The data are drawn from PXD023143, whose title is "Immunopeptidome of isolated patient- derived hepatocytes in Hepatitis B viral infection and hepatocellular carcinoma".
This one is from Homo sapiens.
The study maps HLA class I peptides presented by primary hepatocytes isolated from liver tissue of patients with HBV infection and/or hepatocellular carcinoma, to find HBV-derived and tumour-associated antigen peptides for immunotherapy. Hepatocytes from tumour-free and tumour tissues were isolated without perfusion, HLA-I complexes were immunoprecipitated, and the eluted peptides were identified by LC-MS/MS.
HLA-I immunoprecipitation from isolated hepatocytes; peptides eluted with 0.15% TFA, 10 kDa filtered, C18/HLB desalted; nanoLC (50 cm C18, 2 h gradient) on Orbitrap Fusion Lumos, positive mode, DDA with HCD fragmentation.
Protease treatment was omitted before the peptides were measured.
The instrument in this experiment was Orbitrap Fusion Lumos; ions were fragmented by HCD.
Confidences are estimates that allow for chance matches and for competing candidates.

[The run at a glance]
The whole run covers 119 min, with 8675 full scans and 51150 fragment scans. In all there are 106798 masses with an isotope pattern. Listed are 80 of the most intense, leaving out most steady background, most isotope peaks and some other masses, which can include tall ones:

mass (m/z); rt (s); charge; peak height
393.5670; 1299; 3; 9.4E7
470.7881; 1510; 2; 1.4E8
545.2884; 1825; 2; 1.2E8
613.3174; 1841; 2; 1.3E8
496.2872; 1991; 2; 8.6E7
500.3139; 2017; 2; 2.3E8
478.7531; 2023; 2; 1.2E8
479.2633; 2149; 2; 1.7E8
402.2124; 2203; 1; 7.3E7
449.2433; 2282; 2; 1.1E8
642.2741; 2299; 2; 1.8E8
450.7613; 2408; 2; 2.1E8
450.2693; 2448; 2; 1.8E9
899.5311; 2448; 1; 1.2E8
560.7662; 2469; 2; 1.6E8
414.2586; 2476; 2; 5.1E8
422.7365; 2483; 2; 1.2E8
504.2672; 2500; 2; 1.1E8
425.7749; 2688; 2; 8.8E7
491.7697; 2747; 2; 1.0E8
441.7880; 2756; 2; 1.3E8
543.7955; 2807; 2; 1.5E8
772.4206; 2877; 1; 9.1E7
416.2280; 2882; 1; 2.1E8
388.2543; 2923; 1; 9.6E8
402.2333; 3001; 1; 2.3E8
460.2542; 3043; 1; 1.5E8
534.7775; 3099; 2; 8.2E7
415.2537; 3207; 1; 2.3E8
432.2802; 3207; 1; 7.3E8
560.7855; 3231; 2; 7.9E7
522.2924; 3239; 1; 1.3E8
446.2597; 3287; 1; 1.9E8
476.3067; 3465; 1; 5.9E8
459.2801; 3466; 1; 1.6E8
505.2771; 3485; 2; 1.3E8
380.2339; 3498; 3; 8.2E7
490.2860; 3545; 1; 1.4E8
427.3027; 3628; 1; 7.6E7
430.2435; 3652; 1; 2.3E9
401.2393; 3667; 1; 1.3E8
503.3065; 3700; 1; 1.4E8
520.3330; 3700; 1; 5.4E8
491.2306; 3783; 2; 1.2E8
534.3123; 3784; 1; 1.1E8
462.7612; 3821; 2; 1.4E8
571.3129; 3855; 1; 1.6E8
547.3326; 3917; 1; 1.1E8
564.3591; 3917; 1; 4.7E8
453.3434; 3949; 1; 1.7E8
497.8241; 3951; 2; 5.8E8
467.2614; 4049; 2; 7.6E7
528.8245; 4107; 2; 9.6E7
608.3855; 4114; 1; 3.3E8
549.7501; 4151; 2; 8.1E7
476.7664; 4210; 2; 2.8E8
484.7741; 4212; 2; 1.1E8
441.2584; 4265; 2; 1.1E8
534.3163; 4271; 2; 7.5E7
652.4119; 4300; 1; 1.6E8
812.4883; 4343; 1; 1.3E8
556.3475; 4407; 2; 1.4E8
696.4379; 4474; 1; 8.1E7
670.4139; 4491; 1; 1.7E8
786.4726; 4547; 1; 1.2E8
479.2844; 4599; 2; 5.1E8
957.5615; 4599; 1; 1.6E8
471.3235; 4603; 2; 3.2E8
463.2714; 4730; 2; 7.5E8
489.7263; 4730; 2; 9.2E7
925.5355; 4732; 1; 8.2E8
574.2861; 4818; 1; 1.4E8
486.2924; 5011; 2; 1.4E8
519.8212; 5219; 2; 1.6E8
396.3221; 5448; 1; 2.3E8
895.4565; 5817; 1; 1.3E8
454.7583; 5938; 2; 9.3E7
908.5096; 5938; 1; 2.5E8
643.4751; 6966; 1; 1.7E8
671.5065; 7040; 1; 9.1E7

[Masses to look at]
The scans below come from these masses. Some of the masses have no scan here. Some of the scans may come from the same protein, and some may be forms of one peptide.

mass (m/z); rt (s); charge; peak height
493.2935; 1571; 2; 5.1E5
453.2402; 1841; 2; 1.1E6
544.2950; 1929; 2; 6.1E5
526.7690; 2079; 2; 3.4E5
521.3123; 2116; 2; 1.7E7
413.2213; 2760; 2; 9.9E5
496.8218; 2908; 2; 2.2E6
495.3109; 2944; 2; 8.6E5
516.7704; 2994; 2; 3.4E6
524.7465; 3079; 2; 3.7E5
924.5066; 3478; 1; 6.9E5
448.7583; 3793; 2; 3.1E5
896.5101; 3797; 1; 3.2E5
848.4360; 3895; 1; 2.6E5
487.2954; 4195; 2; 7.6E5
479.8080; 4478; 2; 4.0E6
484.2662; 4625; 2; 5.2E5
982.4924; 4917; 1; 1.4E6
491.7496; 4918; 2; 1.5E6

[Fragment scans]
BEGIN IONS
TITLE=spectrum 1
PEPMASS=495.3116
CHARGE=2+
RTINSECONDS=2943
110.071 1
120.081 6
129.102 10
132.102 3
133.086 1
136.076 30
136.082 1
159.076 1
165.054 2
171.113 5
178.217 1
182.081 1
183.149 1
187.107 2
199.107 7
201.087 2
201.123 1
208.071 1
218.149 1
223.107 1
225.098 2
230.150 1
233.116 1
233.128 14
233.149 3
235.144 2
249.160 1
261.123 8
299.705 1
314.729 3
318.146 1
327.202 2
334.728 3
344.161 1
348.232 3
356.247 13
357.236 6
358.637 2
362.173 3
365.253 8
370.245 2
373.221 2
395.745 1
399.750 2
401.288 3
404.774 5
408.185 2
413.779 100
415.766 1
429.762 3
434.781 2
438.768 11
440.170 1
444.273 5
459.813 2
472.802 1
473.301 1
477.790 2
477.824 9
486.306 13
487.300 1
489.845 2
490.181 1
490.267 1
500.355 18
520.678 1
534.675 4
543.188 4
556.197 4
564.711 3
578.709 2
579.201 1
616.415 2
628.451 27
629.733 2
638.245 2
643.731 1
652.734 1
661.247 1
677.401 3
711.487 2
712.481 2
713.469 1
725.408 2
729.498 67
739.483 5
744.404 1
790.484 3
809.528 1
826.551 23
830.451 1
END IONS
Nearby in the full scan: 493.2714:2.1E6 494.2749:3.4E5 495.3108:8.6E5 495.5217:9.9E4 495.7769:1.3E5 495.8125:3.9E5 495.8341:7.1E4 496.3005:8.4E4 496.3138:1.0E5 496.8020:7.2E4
Putative peptide: YPTKVRLI (confidence 99%)
Interpreted peaks: 132.102 y1, 401.288 y3, 500.355 y4, 628.451 y5, 314.729 y5^2+, 729.498 y6, 365.253 y6^2+, 826.551 y7, 413.779 y7^2+, 261.123 b2, 362.173 b3, 490.267 b4, 373.221 b6^2+, 429.762 b7^2+, 711.487 y6-18, 356.247 y6-18^2+, 809.528 y7-17, 404.774 y7-18^2+, 344.161 b3-18, 233.128 a2, 486.306 prec-18^2+, 171.113 internal PT-28, 199.107 internal PT, 230.150 internal TK, 327.202 internal PTK, 136.076 imm. Y

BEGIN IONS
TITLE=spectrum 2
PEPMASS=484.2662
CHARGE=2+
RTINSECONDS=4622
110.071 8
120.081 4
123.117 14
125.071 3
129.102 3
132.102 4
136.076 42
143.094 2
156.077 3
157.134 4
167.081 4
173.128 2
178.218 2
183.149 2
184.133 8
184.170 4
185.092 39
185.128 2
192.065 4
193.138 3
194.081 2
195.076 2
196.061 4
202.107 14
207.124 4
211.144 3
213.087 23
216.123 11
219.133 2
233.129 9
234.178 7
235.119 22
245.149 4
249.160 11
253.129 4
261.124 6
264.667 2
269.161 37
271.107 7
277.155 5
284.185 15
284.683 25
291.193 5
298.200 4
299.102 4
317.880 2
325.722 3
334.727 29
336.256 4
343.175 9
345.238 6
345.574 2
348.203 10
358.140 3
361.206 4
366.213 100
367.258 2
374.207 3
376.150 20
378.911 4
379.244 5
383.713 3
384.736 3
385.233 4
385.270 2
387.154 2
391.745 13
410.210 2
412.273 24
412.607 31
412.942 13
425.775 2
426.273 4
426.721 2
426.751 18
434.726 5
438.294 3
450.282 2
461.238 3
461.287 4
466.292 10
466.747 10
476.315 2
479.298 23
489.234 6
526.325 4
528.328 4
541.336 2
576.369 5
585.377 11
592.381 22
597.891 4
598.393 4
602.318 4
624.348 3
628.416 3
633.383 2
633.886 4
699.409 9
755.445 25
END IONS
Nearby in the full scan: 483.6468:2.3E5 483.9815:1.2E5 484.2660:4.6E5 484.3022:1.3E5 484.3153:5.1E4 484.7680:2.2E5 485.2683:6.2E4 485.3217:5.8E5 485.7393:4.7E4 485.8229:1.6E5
Putative peptide: DPYLLPHI (confidence 99%)
Interpreted peaks: 132.102 y1, 269.161 y2, 366.213 y3, 479.298 y4, 592.381 y5, 755.445 y6, 426.751 y7^2+, 213.087 b2, 376.150 b3, 489.234 b4, 602.318 b5, 348.203 y3-18, 461.287 y4-18, 195.076 b2-18, 358.140 b3-18, 185.092 a2, 461.238 a4, 183.149 internal LP-28, 207.124 internal PH-28, 211.144 internal LP, 233.129 internal PY-28, 235.119 internal PH, 249.160 internal YL-28, 261.124 internal PY, 277.155 internal YL, 374.207 internal PYL, 110.071 imm. H, 136.076 imm. Y

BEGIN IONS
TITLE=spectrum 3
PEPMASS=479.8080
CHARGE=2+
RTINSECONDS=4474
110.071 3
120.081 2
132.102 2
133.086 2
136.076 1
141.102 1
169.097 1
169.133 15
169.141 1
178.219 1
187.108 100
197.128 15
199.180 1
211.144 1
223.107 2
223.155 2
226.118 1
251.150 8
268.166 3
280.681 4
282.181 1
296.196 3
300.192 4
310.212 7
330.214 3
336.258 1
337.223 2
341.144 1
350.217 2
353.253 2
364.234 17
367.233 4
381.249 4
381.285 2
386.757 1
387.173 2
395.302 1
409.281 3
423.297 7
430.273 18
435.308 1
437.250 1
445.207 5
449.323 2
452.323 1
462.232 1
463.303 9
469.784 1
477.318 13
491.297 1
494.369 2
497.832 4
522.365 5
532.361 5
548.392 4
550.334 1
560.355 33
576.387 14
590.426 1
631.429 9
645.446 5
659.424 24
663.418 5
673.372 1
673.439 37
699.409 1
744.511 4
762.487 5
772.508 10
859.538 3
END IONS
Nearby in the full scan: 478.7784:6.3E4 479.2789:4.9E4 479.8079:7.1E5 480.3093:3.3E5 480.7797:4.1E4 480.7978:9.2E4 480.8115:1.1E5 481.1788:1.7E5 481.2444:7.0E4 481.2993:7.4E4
Putative peptide: VPVLLHIPA (confidence 99%)
Interpreted peaks: 187.108 y2, 300.192 y3, 437.250 y4, 550.334 y5, 663.418 y6, 762.487 y7, 859.538 y8, 430.273 y8^2+, 197.128 b2, 296.196 b3, 409.281 b4, 522.365 b5, 659.424 b6, 330.214 b6^2+, 772.508 b7, 386.757 b7^2+, 169.097 y2-18, 282.181 y3-18, 169.133 a2, 381.285 a4, 494.369 a5, 631.429 a6, 744.511 a7, 211.144 internal IP, 223.155 internal LH-28, 251.150 internal LH, 310.212 internal PVL, 364.234 internal LLH, 423.297 internal PVLL, 463.303 internal VLLH, 477.318 internal LLHI, 560.355 internal PVLLH, 673.439 internal PVLLHI, 110.071 imm. H

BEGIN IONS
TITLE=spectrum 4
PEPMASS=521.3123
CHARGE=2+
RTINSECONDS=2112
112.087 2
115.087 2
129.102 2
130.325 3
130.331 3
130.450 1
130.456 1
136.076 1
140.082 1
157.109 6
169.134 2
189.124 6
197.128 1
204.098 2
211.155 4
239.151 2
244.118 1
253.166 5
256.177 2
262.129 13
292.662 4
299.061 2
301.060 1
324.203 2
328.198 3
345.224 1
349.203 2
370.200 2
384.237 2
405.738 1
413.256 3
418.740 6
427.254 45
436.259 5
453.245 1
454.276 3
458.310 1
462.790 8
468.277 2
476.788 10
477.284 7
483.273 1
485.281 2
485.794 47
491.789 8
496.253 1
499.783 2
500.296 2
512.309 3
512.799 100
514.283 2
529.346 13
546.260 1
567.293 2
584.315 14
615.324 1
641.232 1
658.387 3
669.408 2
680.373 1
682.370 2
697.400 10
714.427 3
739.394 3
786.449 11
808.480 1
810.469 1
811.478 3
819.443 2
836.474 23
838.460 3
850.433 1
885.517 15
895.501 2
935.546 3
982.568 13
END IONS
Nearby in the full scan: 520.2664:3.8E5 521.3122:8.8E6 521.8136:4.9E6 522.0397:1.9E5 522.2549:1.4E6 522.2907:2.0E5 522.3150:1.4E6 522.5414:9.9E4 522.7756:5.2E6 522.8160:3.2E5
Putative peptide: RVQEALRVA (confidence 99%)
Interpreted peaks: 189.124 y2, 345.224 y3, 458.310 y4, 529.346 y5, 658.387 y6, 786.449 y7, 885.517 y8, 256.177 b2, 384.237 b3, 584.315 b5, 292.662 b5^2+, 697.400 b6, 349.203 b6^2+, 427.254 b7^2+, 476.788 b8^2+, 328.198 y3-17, 239.151 b2-17, 496.253 b4-17, 567.293 b5-17, 680.373 b6-17, 836.474 b7-17, 418.740 b7-17^2+, 935.546 b8-17, 468.277 b8-17^2+, 669.408 a6, 512.309 prec-18^2+, 512.799 prec-17^2+, 112.087 imm. R-17

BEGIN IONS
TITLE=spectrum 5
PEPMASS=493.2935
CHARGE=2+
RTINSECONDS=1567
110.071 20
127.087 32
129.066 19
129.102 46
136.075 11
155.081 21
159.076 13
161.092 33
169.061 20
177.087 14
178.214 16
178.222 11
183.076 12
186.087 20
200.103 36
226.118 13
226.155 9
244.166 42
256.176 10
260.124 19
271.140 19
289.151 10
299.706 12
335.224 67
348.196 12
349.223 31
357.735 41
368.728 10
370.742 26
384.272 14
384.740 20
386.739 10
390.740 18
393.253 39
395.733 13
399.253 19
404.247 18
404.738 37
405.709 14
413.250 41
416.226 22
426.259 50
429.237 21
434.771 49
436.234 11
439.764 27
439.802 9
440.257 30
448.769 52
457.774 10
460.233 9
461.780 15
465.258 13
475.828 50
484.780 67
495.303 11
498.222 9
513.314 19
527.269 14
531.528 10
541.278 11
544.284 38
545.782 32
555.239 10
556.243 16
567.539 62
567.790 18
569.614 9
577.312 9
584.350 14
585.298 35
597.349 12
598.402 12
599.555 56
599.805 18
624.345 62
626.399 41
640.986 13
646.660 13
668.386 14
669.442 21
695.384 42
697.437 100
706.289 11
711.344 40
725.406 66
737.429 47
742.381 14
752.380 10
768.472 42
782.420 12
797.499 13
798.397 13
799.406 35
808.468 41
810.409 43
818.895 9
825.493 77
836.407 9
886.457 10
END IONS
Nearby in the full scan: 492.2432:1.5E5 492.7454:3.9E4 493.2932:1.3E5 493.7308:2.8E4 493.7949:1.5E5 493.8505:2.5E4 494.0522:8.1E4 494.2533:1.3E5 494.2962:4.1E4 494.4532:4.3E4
Putative peptide: RVKELAQAA (confidence 99%)
Interpreted peaks: 161.092 y2, 289.151 y3, 256.176 b2, 384.272 b3, 513.314 b4, 626.399 b5, 697.437 b6, 349.223 b6^2+, 825.493 b7, 413.250 b7^2+, 448.769 b8^2+, 271.140 y3-18, 495.303 b4-18, 808.468 b7-17, 404.247 b7-18^2+, 404.738 b7-17^2+, 439.764 b8-18^2+, 440.257 b8-17^2+, 598.402 a5, 669.442 a6, 797.499 a7, 484.780 prec-17^2+

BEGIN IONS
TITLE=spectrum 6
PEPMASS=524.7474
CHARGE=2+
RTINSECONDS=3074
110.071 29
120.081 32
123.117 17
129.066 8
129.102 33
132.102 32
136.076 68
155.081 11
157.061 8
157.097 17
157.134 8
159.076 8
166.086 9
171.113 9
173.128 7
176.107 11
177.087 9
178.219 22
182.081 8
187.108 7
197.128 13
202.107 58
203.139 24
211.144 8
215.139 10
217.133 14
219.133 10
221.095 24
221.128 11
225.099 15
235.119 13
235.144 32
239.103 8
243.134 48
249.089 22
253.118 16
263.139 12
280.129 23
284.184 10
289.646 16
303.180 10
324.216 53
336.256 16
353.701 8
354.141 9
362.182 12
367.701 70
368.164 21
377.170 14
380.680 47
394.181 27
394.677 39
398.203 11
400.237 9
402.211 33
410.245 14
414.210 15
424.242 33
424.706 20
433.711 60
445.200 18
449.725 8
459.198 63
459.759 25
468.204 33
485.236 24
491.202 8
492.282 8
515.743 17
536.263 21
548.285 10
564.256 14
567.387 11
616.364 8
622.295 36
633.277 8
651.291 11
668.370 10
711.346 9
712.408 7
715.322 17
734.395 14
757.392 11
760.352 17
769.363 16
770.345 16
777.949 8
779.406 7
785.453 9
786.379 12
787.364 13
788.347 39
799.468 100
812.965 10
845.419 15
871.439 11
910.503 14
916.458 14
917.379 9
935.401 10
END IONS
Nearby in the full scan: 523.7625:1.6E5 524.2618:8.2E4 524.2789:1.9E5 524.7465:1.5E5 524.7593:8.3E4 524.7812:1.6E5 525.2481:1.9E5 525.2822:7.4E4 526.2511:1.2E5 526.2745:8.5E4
Putative peptide: [Gln->pyro-Glu]-QAPFHSHEL (confidence 99%)
Interpreted peaks: 132.102 y1, 398.203 y3, 485.236 y4, 622.295 y5, 769.363 y6, 433.711 y7^2+, 280.129 b3, 564.256 b5, 651.291 b6, 788.347 b7, 394.677 b7^2+, 459.198 b8^2+, 243.134 y2-18, 424.706 y7-18^2+, 633.277 b6-18, 155.081 a2, 536.263 a5, 760.352 a7, 515.743 prec-18^2+, 354.141 internal SHE, 491.202 internal HSHE, 110.071 imm. H, 120.081 imm. F

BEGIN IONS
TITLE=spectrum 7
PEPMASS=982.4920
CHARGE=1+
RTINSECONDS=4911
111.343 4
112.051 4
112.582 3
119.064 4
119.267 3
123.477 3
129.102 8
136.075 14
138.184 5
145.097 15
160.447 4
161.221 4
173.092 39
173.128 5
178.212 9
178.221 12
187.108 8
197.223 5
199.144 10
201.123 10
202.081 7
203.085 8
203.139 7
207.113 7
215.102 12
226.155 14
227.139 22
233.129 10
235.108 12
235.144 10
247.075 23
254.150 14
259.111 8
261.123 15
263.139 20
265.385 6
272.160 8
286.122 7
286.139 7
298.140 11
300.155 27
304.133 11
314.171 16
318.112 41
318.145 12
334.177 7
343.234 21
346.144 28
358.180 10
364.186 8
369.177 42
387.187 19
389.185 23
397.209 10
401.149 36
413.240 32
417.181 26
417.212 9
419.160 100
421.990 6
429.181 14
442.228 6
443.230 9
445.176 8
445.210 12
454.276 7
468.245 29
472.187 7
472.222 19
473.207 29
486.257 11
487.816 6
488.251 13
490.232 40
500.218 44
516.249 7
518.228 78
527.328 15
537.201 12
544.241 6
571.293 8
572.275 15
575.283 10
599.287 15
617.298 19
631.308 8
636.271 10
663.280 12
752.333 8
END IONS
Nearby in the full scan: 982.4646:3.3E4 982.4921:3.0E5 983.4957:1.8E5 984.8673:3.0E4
Putative peptide: TAMDVVYAL (confidence 99%)
Interpreted peaks: 203.139 y2, 173.092 b2, 304.133 b3, 419.160 b4, 518.228 b5, 617.298 b6, 401.149 b4-18, 500.218 b5-18, 599.287 b6-18, 145.097 a2, 490.232 a5, 314.171 internal DVV, 318.112 internal AMD, 334.177 internal VYA, 346.144 internal MDV, 417.181 internal AMDV, 445.210 internal MDVV, 136.075 imm. Y

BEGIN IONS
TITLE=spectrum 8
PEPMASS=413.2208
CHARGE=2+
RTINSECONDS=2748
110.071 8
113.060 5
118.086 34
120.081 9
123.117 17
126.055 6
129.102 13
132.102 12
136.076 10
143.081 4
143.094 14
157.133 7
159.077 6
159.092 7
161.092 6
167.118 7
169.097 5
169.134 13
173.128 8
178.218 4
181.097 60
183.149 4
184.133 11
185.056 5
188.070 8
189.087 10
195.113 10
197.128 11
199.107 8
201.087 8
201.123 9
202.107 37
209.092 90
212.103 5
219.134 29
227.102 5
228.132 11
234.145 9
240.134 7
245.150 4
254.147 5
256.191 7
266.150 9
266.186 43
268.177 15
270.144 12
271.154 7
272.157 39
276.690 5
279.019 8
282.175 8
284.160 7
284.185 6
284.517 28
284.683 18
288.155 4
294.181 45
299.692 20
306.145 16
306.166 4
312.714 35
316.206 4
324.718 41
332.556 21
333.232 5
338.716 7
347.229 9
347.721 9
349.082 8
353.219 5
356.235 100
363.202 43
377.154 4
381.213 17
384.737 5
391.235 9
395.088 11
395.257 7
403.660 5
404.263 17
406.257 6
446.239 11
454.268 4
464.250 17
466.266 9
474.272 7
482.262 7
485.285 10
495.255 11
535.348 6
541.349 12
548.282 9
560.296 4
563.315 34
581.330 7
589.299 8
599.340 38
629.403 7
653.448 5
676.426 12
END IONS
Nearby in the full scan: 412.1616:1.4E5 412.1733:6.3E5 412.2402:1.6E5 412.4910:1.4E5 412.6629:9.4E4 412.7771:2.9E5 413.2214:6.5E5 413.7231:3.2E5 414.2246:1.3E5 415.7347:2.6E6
Putative peptide: EPPPVSTV (confidence 75%)
Interpreted peaks: 118.086 y1, 219.134 y2, 306.166 y3, 599.340 y6, 227.102 b2, 201.123 y2-18, 288.155 y3-18, 581.330 y6-18, 209.092 b2-18, 306.145 b3-18, 589.299 b6-18, 199.107 a2

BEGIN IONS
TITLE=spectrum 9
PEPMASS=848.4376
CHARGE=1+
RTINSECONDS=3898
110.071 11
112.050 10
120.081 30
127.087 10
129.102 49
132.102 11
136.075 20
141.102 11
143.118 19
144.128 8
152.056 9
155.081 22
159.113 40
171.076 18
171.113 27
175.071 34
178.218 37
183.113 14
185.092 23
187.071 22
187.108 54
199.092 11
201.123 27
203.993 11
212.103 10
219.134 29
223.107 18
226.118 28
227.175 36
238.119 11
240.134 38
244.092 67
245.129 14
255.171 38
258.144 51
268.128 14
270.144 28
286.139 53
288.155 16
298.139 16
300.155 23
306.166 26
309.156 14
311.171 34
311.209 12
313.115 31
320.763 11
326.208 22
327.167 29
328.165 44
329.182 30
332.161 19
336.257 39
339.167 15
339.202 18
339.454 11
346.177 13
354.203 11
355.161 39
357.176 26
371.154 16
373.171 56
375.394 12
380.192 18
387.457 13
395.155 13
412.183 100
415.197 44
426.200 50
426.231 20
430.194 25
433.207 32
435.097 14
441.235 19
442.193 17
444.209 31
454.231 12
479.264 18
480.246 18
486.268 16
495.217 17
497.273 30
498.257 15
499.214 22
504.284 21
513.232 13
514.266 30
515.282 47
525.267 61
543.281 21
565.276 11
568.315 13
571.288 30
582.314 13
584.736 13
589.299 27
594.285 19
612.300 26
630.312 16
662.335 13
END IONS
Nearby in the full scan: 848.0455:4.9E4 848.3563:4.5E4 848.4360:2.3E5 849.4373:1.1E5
Putative peptide: SVADGLSSL (confidence 95%)
Interpreted peaks: 132.102 y1, 219.134 y2, 306.166 y3, 662.335 y7, 187.108 b2, 258.144 b3, 373.171 b4, 430.194 b5, 543.281 b6, 630.312 b7, 201.123 y2-18, 288.155 y3-18, 355.161 b4-18, 412.183 b5-18, 525.267 b6-18, 612.300 b7-18, 159.113 a2, 515.282 a6, 244.092 internal ADG, 286.139 internal VAD, 357.176 internal ADGL

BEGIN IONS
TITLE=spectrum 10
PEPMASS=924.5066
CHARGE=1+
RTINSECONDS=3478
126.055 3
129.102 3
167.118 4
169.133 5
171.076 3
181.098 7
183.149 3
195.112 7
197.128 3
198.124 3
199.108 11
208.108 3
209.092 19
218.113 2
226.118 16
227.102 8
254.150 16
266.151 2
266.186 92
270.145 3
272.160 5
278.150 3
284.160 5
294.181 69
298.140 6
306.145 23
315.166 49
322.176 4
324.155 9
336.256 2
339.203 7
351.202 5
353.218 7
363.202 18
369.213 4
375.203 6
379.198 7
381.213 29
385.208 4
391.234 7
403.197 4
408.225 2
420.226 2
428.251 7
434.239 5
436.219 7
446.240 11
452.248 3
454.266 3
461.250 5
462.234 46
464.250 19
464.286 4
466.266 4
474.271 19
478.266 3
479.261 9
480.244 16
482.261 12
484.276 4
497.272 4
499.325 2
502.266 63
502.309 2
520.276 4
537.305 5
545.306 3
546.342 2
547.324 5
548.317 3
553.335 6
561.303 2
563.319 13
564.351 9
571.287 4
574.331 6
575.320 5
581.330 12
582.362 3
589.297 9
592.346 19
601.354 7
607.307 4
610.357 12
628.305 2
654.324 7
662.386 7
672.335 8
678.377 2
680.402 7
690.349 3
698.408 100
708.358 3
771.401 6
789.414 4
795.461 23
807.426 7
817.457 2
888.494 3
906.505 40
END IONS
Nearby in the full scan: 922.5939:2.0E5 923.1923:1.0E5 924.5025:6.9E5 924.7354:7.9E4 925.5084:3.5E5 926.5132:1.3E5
Putative peptide: EPPPVSTVV (confidence 99%)
Interpreted peaks: 601.354 y6, 698.408 y7, 795.461 y8, 227.102 b2, 324.155 b3, 520.276 b5, 607.307 b6, 708.358 b7, 807.426 b8, 680.402 y7-18, 403.197 b4-18, 502.266 b5-18, 589.297 b6-18, 690.349 b7-18, 789.414 b8-18, 199.108 a2, 266.151 internal PVS-18, 284.160 internal PVS, 294.181 internal PPV, 381.213 internal PPVS, 385.208 internal PVST, 391.234 internal PPPV, 478.266 internal PPPVS, 482.261 internal PPVST, 484.276 internal PVSTV, 581.330 internal PPVSTV

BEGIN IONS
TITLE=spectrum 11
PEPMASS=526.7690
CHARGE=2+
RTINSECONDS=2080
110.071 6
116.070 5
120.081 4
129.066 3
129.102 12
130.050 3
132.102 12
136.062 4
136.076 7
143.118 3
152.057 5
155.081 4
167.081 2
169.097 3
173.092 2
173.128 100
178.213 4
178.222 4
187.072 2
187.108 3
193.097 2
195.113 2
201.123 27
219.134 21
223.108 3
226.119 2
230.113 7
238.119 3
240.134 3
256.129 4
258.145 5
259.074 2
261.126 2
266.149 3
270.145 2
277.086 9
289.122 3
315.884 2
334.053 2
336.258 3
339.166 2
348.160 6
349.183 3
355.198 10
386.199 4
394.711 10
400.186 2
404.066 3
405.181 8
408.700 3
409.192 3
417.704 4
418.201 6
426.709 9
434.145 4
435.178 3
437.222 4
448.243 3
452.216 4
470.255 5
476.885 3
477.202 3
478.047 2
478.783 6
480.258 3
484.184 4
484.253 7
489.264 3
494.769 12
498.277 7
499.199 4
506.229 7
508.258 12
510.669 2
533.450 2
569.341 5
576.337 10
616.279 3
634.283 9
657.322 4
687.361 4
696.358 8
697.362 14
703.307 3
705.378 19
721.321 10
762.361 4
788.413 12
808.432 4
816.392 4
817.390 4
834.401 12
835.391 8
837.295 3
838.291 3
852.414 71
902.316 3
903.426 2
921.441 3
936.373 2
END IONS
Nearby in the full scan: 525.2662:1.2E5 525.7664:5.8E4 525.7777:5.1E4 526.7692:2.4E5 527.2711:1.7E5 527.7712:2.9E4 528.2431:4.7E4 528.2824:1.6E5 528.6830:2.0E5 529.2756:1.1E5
Putative peptide: SIM[Oxidation]EKTQSL (confidence 99%)
Interpreted peaks: 132.102 y1, 219.134 y2, 448.243 y4, 576.337 y5, 705.378 y6, 852.414 y7, 426.709 y7^2+, 201.123 b2, 348.160 b3, 477.202 b4, 834.401 b7, 417.704 b7^2+, 921.441 b8, 687.361 y6-18, 788.413 y7-64, 835.391 y7-17, 394.711 y7-64^2+, 418.201 y7-17^2+, 816.392 b7-18, 408.700 b7-18^2+, 409.192 b7-17^2+, 903.426 b8-18, 452.216 b8-18^2+, 173.128 a2, 494.769 prec-64^2+, 230.113 internal TQ, 240.134 internal EK-18, 258.145 internal EK, 259.074 internal M[Oxidation]E-18, 261.126 internal IM[Oxidation], 277.086 internal M[Oxidation]E, 405.181 internal M[Oxidation]EK, 506.229 internal M[Oxidation]EKT

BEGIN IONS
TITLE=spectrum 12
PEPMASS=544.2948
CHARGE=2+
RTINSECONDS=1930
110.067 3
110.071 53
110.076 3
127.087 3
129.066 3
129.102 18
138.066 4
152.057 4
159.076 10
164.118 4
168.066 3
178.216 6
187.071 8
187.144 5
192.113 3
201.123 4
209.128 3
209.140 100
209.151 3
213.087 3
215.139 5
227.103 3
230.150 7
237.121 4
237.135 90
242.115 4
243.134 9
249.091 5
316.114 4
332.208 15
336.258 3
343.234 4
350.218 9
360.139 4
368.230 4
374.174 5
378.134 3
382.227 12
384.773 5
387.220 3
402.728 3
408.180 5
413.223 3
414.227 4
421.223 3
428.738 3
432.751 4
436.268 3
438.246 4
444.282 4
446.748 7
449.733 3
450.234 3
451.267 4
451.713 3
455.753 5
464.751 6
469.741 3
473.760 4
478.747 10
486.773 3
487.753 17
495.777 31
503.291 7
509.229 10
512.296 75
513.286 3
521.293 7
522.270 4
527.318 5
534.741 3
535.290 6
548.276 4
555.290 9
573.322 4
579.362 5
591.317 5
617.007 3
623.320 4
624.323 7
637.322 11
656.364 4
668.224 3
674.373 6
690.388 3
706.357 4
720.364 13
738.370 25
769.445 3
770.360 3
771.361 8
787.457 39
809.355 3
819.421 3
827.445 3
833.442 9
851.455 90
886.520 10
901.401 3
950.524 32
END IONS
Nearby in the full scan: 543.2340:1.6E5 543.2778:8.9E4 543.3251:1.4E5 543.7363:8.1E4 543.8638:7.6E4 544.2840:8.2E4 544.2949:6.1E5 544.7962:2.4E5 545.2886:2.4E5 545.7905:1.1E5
Putative peptide: HVITKTM[Oxidation]EL (confidence 99%)
Interpreted peaks: 408.180 y3, 509.229 y4, 637.322 y5, 738.370 y6, 851.455 y7, 950.524 y8, 237.135 b2, 350.218 b3, 451.267 b4, 579.362 b5, 827.445 b7, 414.227 b7^2+, 478.747 b8^2+, 243.134 y2-18, 573.322 y5-64, 674.373 y6-64, 720.364 y6-18, 787.457 y7-64, 833.442 y7-18, 886.520 y8-64, 332.208 b3-18, 469.741 b8-18^2+, 209.140 a2, 512.296 prec-64^2+, 535.290 prec-18^2+, 187.144 internal IT-28, 215.139 internal IT, 230.150 internal TK, 249.091 internal TM[Oxidation], 343.234 internal ITK, 378.134 internal TM[Oxidation]E, 444.282 internal ITKT, 110.071 imm. H

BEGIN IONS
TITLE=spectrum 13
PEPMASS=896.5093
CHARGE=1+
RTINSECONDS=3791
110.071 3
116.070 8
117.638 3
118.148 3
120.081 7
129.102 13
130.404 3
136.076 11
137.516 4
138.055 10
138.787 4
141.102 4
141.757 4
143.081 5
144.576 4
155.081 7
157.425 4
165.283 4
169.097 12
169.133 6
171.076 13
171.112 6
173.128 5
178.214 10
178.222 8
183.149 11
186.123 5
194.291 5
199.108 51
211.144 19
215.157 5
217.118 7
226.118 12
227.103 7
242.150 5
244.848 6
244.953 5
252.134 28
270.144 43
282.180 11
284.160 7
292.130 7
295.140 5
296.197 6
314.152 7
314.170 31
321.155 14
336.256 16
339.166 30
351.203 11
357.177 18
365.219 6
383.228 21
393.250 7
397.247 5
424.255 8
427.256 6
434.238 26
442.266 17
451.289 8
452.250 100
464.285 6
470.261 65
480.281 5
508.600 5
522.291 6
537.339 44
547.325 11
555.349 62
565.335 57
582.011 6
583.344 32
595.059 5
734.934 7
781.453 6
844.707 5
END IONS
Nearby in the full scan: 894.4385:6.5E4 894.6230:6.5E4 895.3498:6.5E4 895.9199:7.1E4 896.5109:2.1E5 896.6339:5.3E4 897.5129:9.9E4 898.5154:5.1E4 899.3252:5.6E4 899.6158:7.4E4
Putative peptide: LPATSIPTP (confidence 99%)
Interpreted peaks: 116.070 y1, 217.118 y2, 314.170 y3, 427.256 y4, 211.144 b2, 282.180 b3, 383.228 b4, 470.261 b5, 583.344 b6, 199.108 y2-18, 365.219 b4-18, 452.250 b5-18, 565.335 b6-18, 183.149 a2, 442.266 a5, 555.349 a6, 252.134 internal PAT-18, 270.144 internal PAT, 357.177 internal PATS

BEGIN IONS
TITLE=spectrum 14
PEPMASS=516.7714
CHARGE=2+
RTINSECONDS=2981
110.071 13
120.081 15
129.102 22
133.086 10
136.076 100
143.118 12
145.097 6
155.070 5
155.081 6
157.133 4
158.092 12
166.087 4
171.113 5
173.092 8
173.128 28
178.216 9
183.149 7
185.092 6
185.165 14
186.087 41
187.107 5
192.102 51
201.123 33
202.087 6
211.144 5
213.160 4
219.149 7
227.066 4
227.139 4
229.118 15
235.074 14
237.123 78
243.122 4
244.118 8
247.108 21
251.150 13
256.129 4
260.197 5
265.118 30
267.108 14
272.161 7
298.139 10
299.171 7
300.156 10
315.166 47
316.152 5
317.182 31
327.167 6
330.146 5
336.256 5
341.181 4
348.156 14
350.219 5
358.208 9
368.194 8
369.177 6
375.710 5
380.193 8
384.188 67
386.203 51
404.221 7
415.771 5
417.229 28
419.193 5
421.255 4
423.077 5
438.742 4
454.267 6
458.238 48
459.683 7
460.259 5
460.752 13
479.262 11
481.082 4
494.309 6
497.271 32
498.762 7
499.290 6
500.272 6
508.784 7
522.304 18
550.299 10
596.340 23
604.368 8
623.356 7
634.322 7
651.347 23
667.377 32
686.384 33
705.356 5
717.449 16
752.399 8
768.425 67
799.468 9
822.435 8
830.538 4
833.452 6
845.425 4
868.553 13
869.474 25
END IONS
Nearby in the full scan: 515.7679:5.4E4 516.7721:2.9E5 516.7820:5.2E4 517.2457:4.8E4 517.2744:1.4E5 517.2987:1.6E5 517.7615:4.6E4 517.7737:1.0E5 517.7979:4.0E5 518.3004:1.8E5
Putative peptide: YTTAVIHEV (confidence 99%)
Interpreted peaks: 384.188 y3, 497.271 y4, 596.340 y5, 667.377 y6, 768.425 y7, 869.474 y8, 265.118 b2, 229.118 y2-18, 479.262 y4-18, 375.710 y7-18^2+, 247.108 b2-18, 348.156 b3-18, 419.193 b4-18, 237.123 a2, 272.161 internal TAV, 350.219 internal VIH, 380.193 internal IHE, 421.255 internal AVIH, 110.071 imm. H, 136.076 imm. Y

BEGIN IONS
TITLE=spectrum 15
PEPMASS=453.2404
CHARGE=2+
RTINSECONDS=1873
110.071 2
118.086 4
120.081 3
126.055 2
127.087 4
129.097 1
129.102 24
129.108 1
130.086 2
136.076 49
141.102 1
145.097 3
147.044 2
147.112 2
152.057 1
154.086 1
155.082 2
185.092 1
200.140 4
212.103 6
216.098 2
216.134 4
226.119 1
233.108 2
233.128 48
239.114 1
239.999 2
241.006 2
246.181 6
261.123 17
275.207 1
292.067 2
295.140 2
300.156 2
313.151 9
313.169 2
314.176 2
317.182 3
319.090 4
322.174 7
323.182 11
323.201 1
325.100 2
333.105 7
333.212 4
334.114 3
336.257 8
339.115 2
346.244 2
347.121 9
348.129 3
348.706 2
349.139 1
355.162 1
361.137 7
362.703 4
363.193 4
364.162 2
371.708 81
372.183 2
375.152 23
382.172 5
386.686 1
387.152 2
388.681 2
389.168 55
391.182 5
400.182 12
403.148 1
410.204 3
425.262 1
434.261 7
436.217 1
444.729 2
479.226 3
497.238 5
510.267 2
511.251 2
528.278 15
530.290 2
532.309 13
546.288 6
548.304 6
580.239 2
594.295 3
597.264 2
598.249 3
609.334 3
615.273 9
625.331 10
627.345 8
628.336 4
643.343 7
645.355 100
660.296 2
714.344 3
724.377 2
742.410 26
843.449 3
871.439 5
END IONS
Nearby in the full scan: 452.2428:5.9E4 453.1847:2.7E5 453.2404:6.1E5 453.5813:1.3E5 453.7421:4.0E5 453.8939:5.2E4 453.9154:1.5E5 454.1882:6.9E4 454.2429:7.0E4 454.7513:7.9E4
Putative peptide: YPPNTSKV (confidence 99%)
Interpreted peaks: 118.086 y1, 246.181 y2, 333.212 y3, 434.261 y4, 548.304 y5, 645.355 y6, 323.182 y6^2+, 742.410 y7, 371.708 y7^2+, 261.123 b2, 660.296 b6, 530.290 y5-18, 627.345 y6-18, 628.336 y6-17, 314.176 y6-18^2+, 362.703 y7-18^2+, 363.193 y7-17^2+, 233.128 a2, 444.729 prec-17^2+, 212.103 internal PN, 216.098 internal NT, 216.134 internal SK, 295.140 internal PNT-18, 313.151 internal PNT, 317.182 internal TSK, 400.182 internal PNTS, 410.204 internal PPNT, 497.238 internal PPNTS, 528.278 internal PNTSK, 625.331 internal PPNTSK, 136.076 imm. Y

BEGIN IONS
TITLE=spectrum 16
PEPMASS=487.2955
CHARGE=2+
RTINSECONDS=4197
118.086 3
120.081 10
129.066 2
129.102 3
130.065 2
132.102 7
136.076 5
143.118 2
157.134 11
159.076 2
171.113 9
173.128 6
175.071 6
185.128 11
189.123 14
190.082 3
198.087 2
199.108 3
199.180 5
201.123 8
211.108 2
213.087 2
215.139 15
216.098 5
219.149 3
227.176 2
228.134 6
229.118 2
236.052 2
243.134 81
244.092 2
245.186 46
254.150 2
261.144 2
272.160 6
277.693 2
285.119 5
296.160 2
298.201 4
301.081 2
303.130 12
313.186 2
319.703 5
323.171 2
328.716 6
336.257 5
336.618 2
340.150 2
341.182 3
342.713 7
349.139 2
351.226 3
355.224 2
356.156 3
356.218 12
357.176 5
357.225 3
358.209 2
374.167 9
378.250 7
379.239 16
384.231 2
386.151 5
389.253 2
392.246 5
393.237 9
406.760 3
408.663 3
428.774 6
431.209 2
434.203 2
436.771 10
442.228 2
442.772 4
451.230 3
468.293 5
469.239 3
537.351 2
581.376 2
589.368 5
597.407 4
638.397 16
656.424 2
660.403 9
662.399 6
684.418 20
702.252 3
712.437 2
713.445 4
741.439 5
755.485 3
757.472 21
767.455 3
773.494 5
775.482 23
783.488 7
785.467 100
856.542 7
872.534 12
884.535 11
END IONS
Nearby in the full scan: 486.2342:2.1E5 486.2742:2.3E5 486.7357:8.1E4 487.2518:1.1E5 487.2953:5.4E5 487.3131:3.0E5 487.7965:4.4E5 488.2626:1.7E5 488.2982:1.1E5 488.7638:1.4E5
Putative peptide: TPLRLGFVA (confidence 99%)
Interpreted peaks: 189.123 y2, 662.399 y6, 775.482 y7, 872.534 y8, 436.771 y8^2+, 199.108 b2, 468.293 b4, 581.376 b5, 638.397 b6, 319.703 b6^2+, 785.467 b7, 393.237 b7^2+, 884.535 b8, 442.772 b8^2+, 767.455 b7-18, 384.231 b7-18^2+, 171.113 a2, 757.472 a7, 856.542 a8, 537.351 internal PLRLG, 684.418 internal PLRLGF, 120.081 imm. F

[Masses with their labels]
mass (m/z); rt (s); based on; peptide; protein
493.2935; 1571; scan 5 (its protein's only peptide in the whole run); RVKELAQAA; UBN1 (rests on one peptide)
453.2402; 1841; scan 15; YPPNTSKV; NAMPT
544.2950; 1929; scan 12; HVITKTM[Oxidation]EL; RANBP2
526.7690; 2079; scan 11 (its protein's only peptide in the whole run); SIM[Oxidation]EKTQSL; COL14A1 (rests on one peptide)
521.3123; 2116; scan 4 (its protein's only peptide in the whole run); RVQEALRVA; HYAL2 (rests on one peptide)
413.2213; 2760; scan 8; EPPPVSTV (uncertain); TNS3, if the peptide is right
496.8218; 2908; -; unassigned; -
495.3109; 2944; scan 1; YPTKVRLI; MTA1
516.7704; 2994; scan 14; YTTAVIHEV; CYP2D6
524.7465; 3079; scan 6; [Gln->pyro-Glu]-QAPFHSHEL; TNS3
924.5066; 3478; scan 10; EPPPVSTVV; TNS3
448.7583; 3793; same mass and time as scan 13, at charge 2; LPATSIPTP; RANBP2
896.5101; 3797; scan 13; LPATSIPTP; RANBP2
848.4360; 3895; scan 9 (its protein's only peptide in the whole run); SVADGLSSL; ZNF704 (rests on one peptide)
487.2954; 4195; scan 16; TPLRLGFVA; ATP6V0A1
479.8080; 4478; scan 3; VPVLLHIPA; CYP2D6
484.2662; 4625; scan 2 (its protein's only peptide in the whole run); DPYLLPHI; TLK2 (rests on one peptide)
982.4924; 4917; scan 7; TAMDVVYAL; H4C1
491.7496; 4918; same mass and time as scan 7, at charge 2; TAMDVVYAL; H4C1

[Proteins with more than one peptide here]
- Scans 3 and 14: 2 peptides of Cytochrome P450 2D6 (CYP2D6, P10635). These scans cover residues 227-235 and 355-363 of its 497 residues.
- Scans 6 and 10: 2 peptides of Tensin-3 (TNS3, Q68CZ2). These scans cover residues 994-1002 and 1341-1349 of its 1445 residues. Scan 8 may belong here too.
- Scans 12 and 13: 2 peptides of E3 SUMO-protein ligase RanBP2 (RANBP2, P49792). These scans cover residues 1510-1518 and 2985-2993 of its 3224 residues.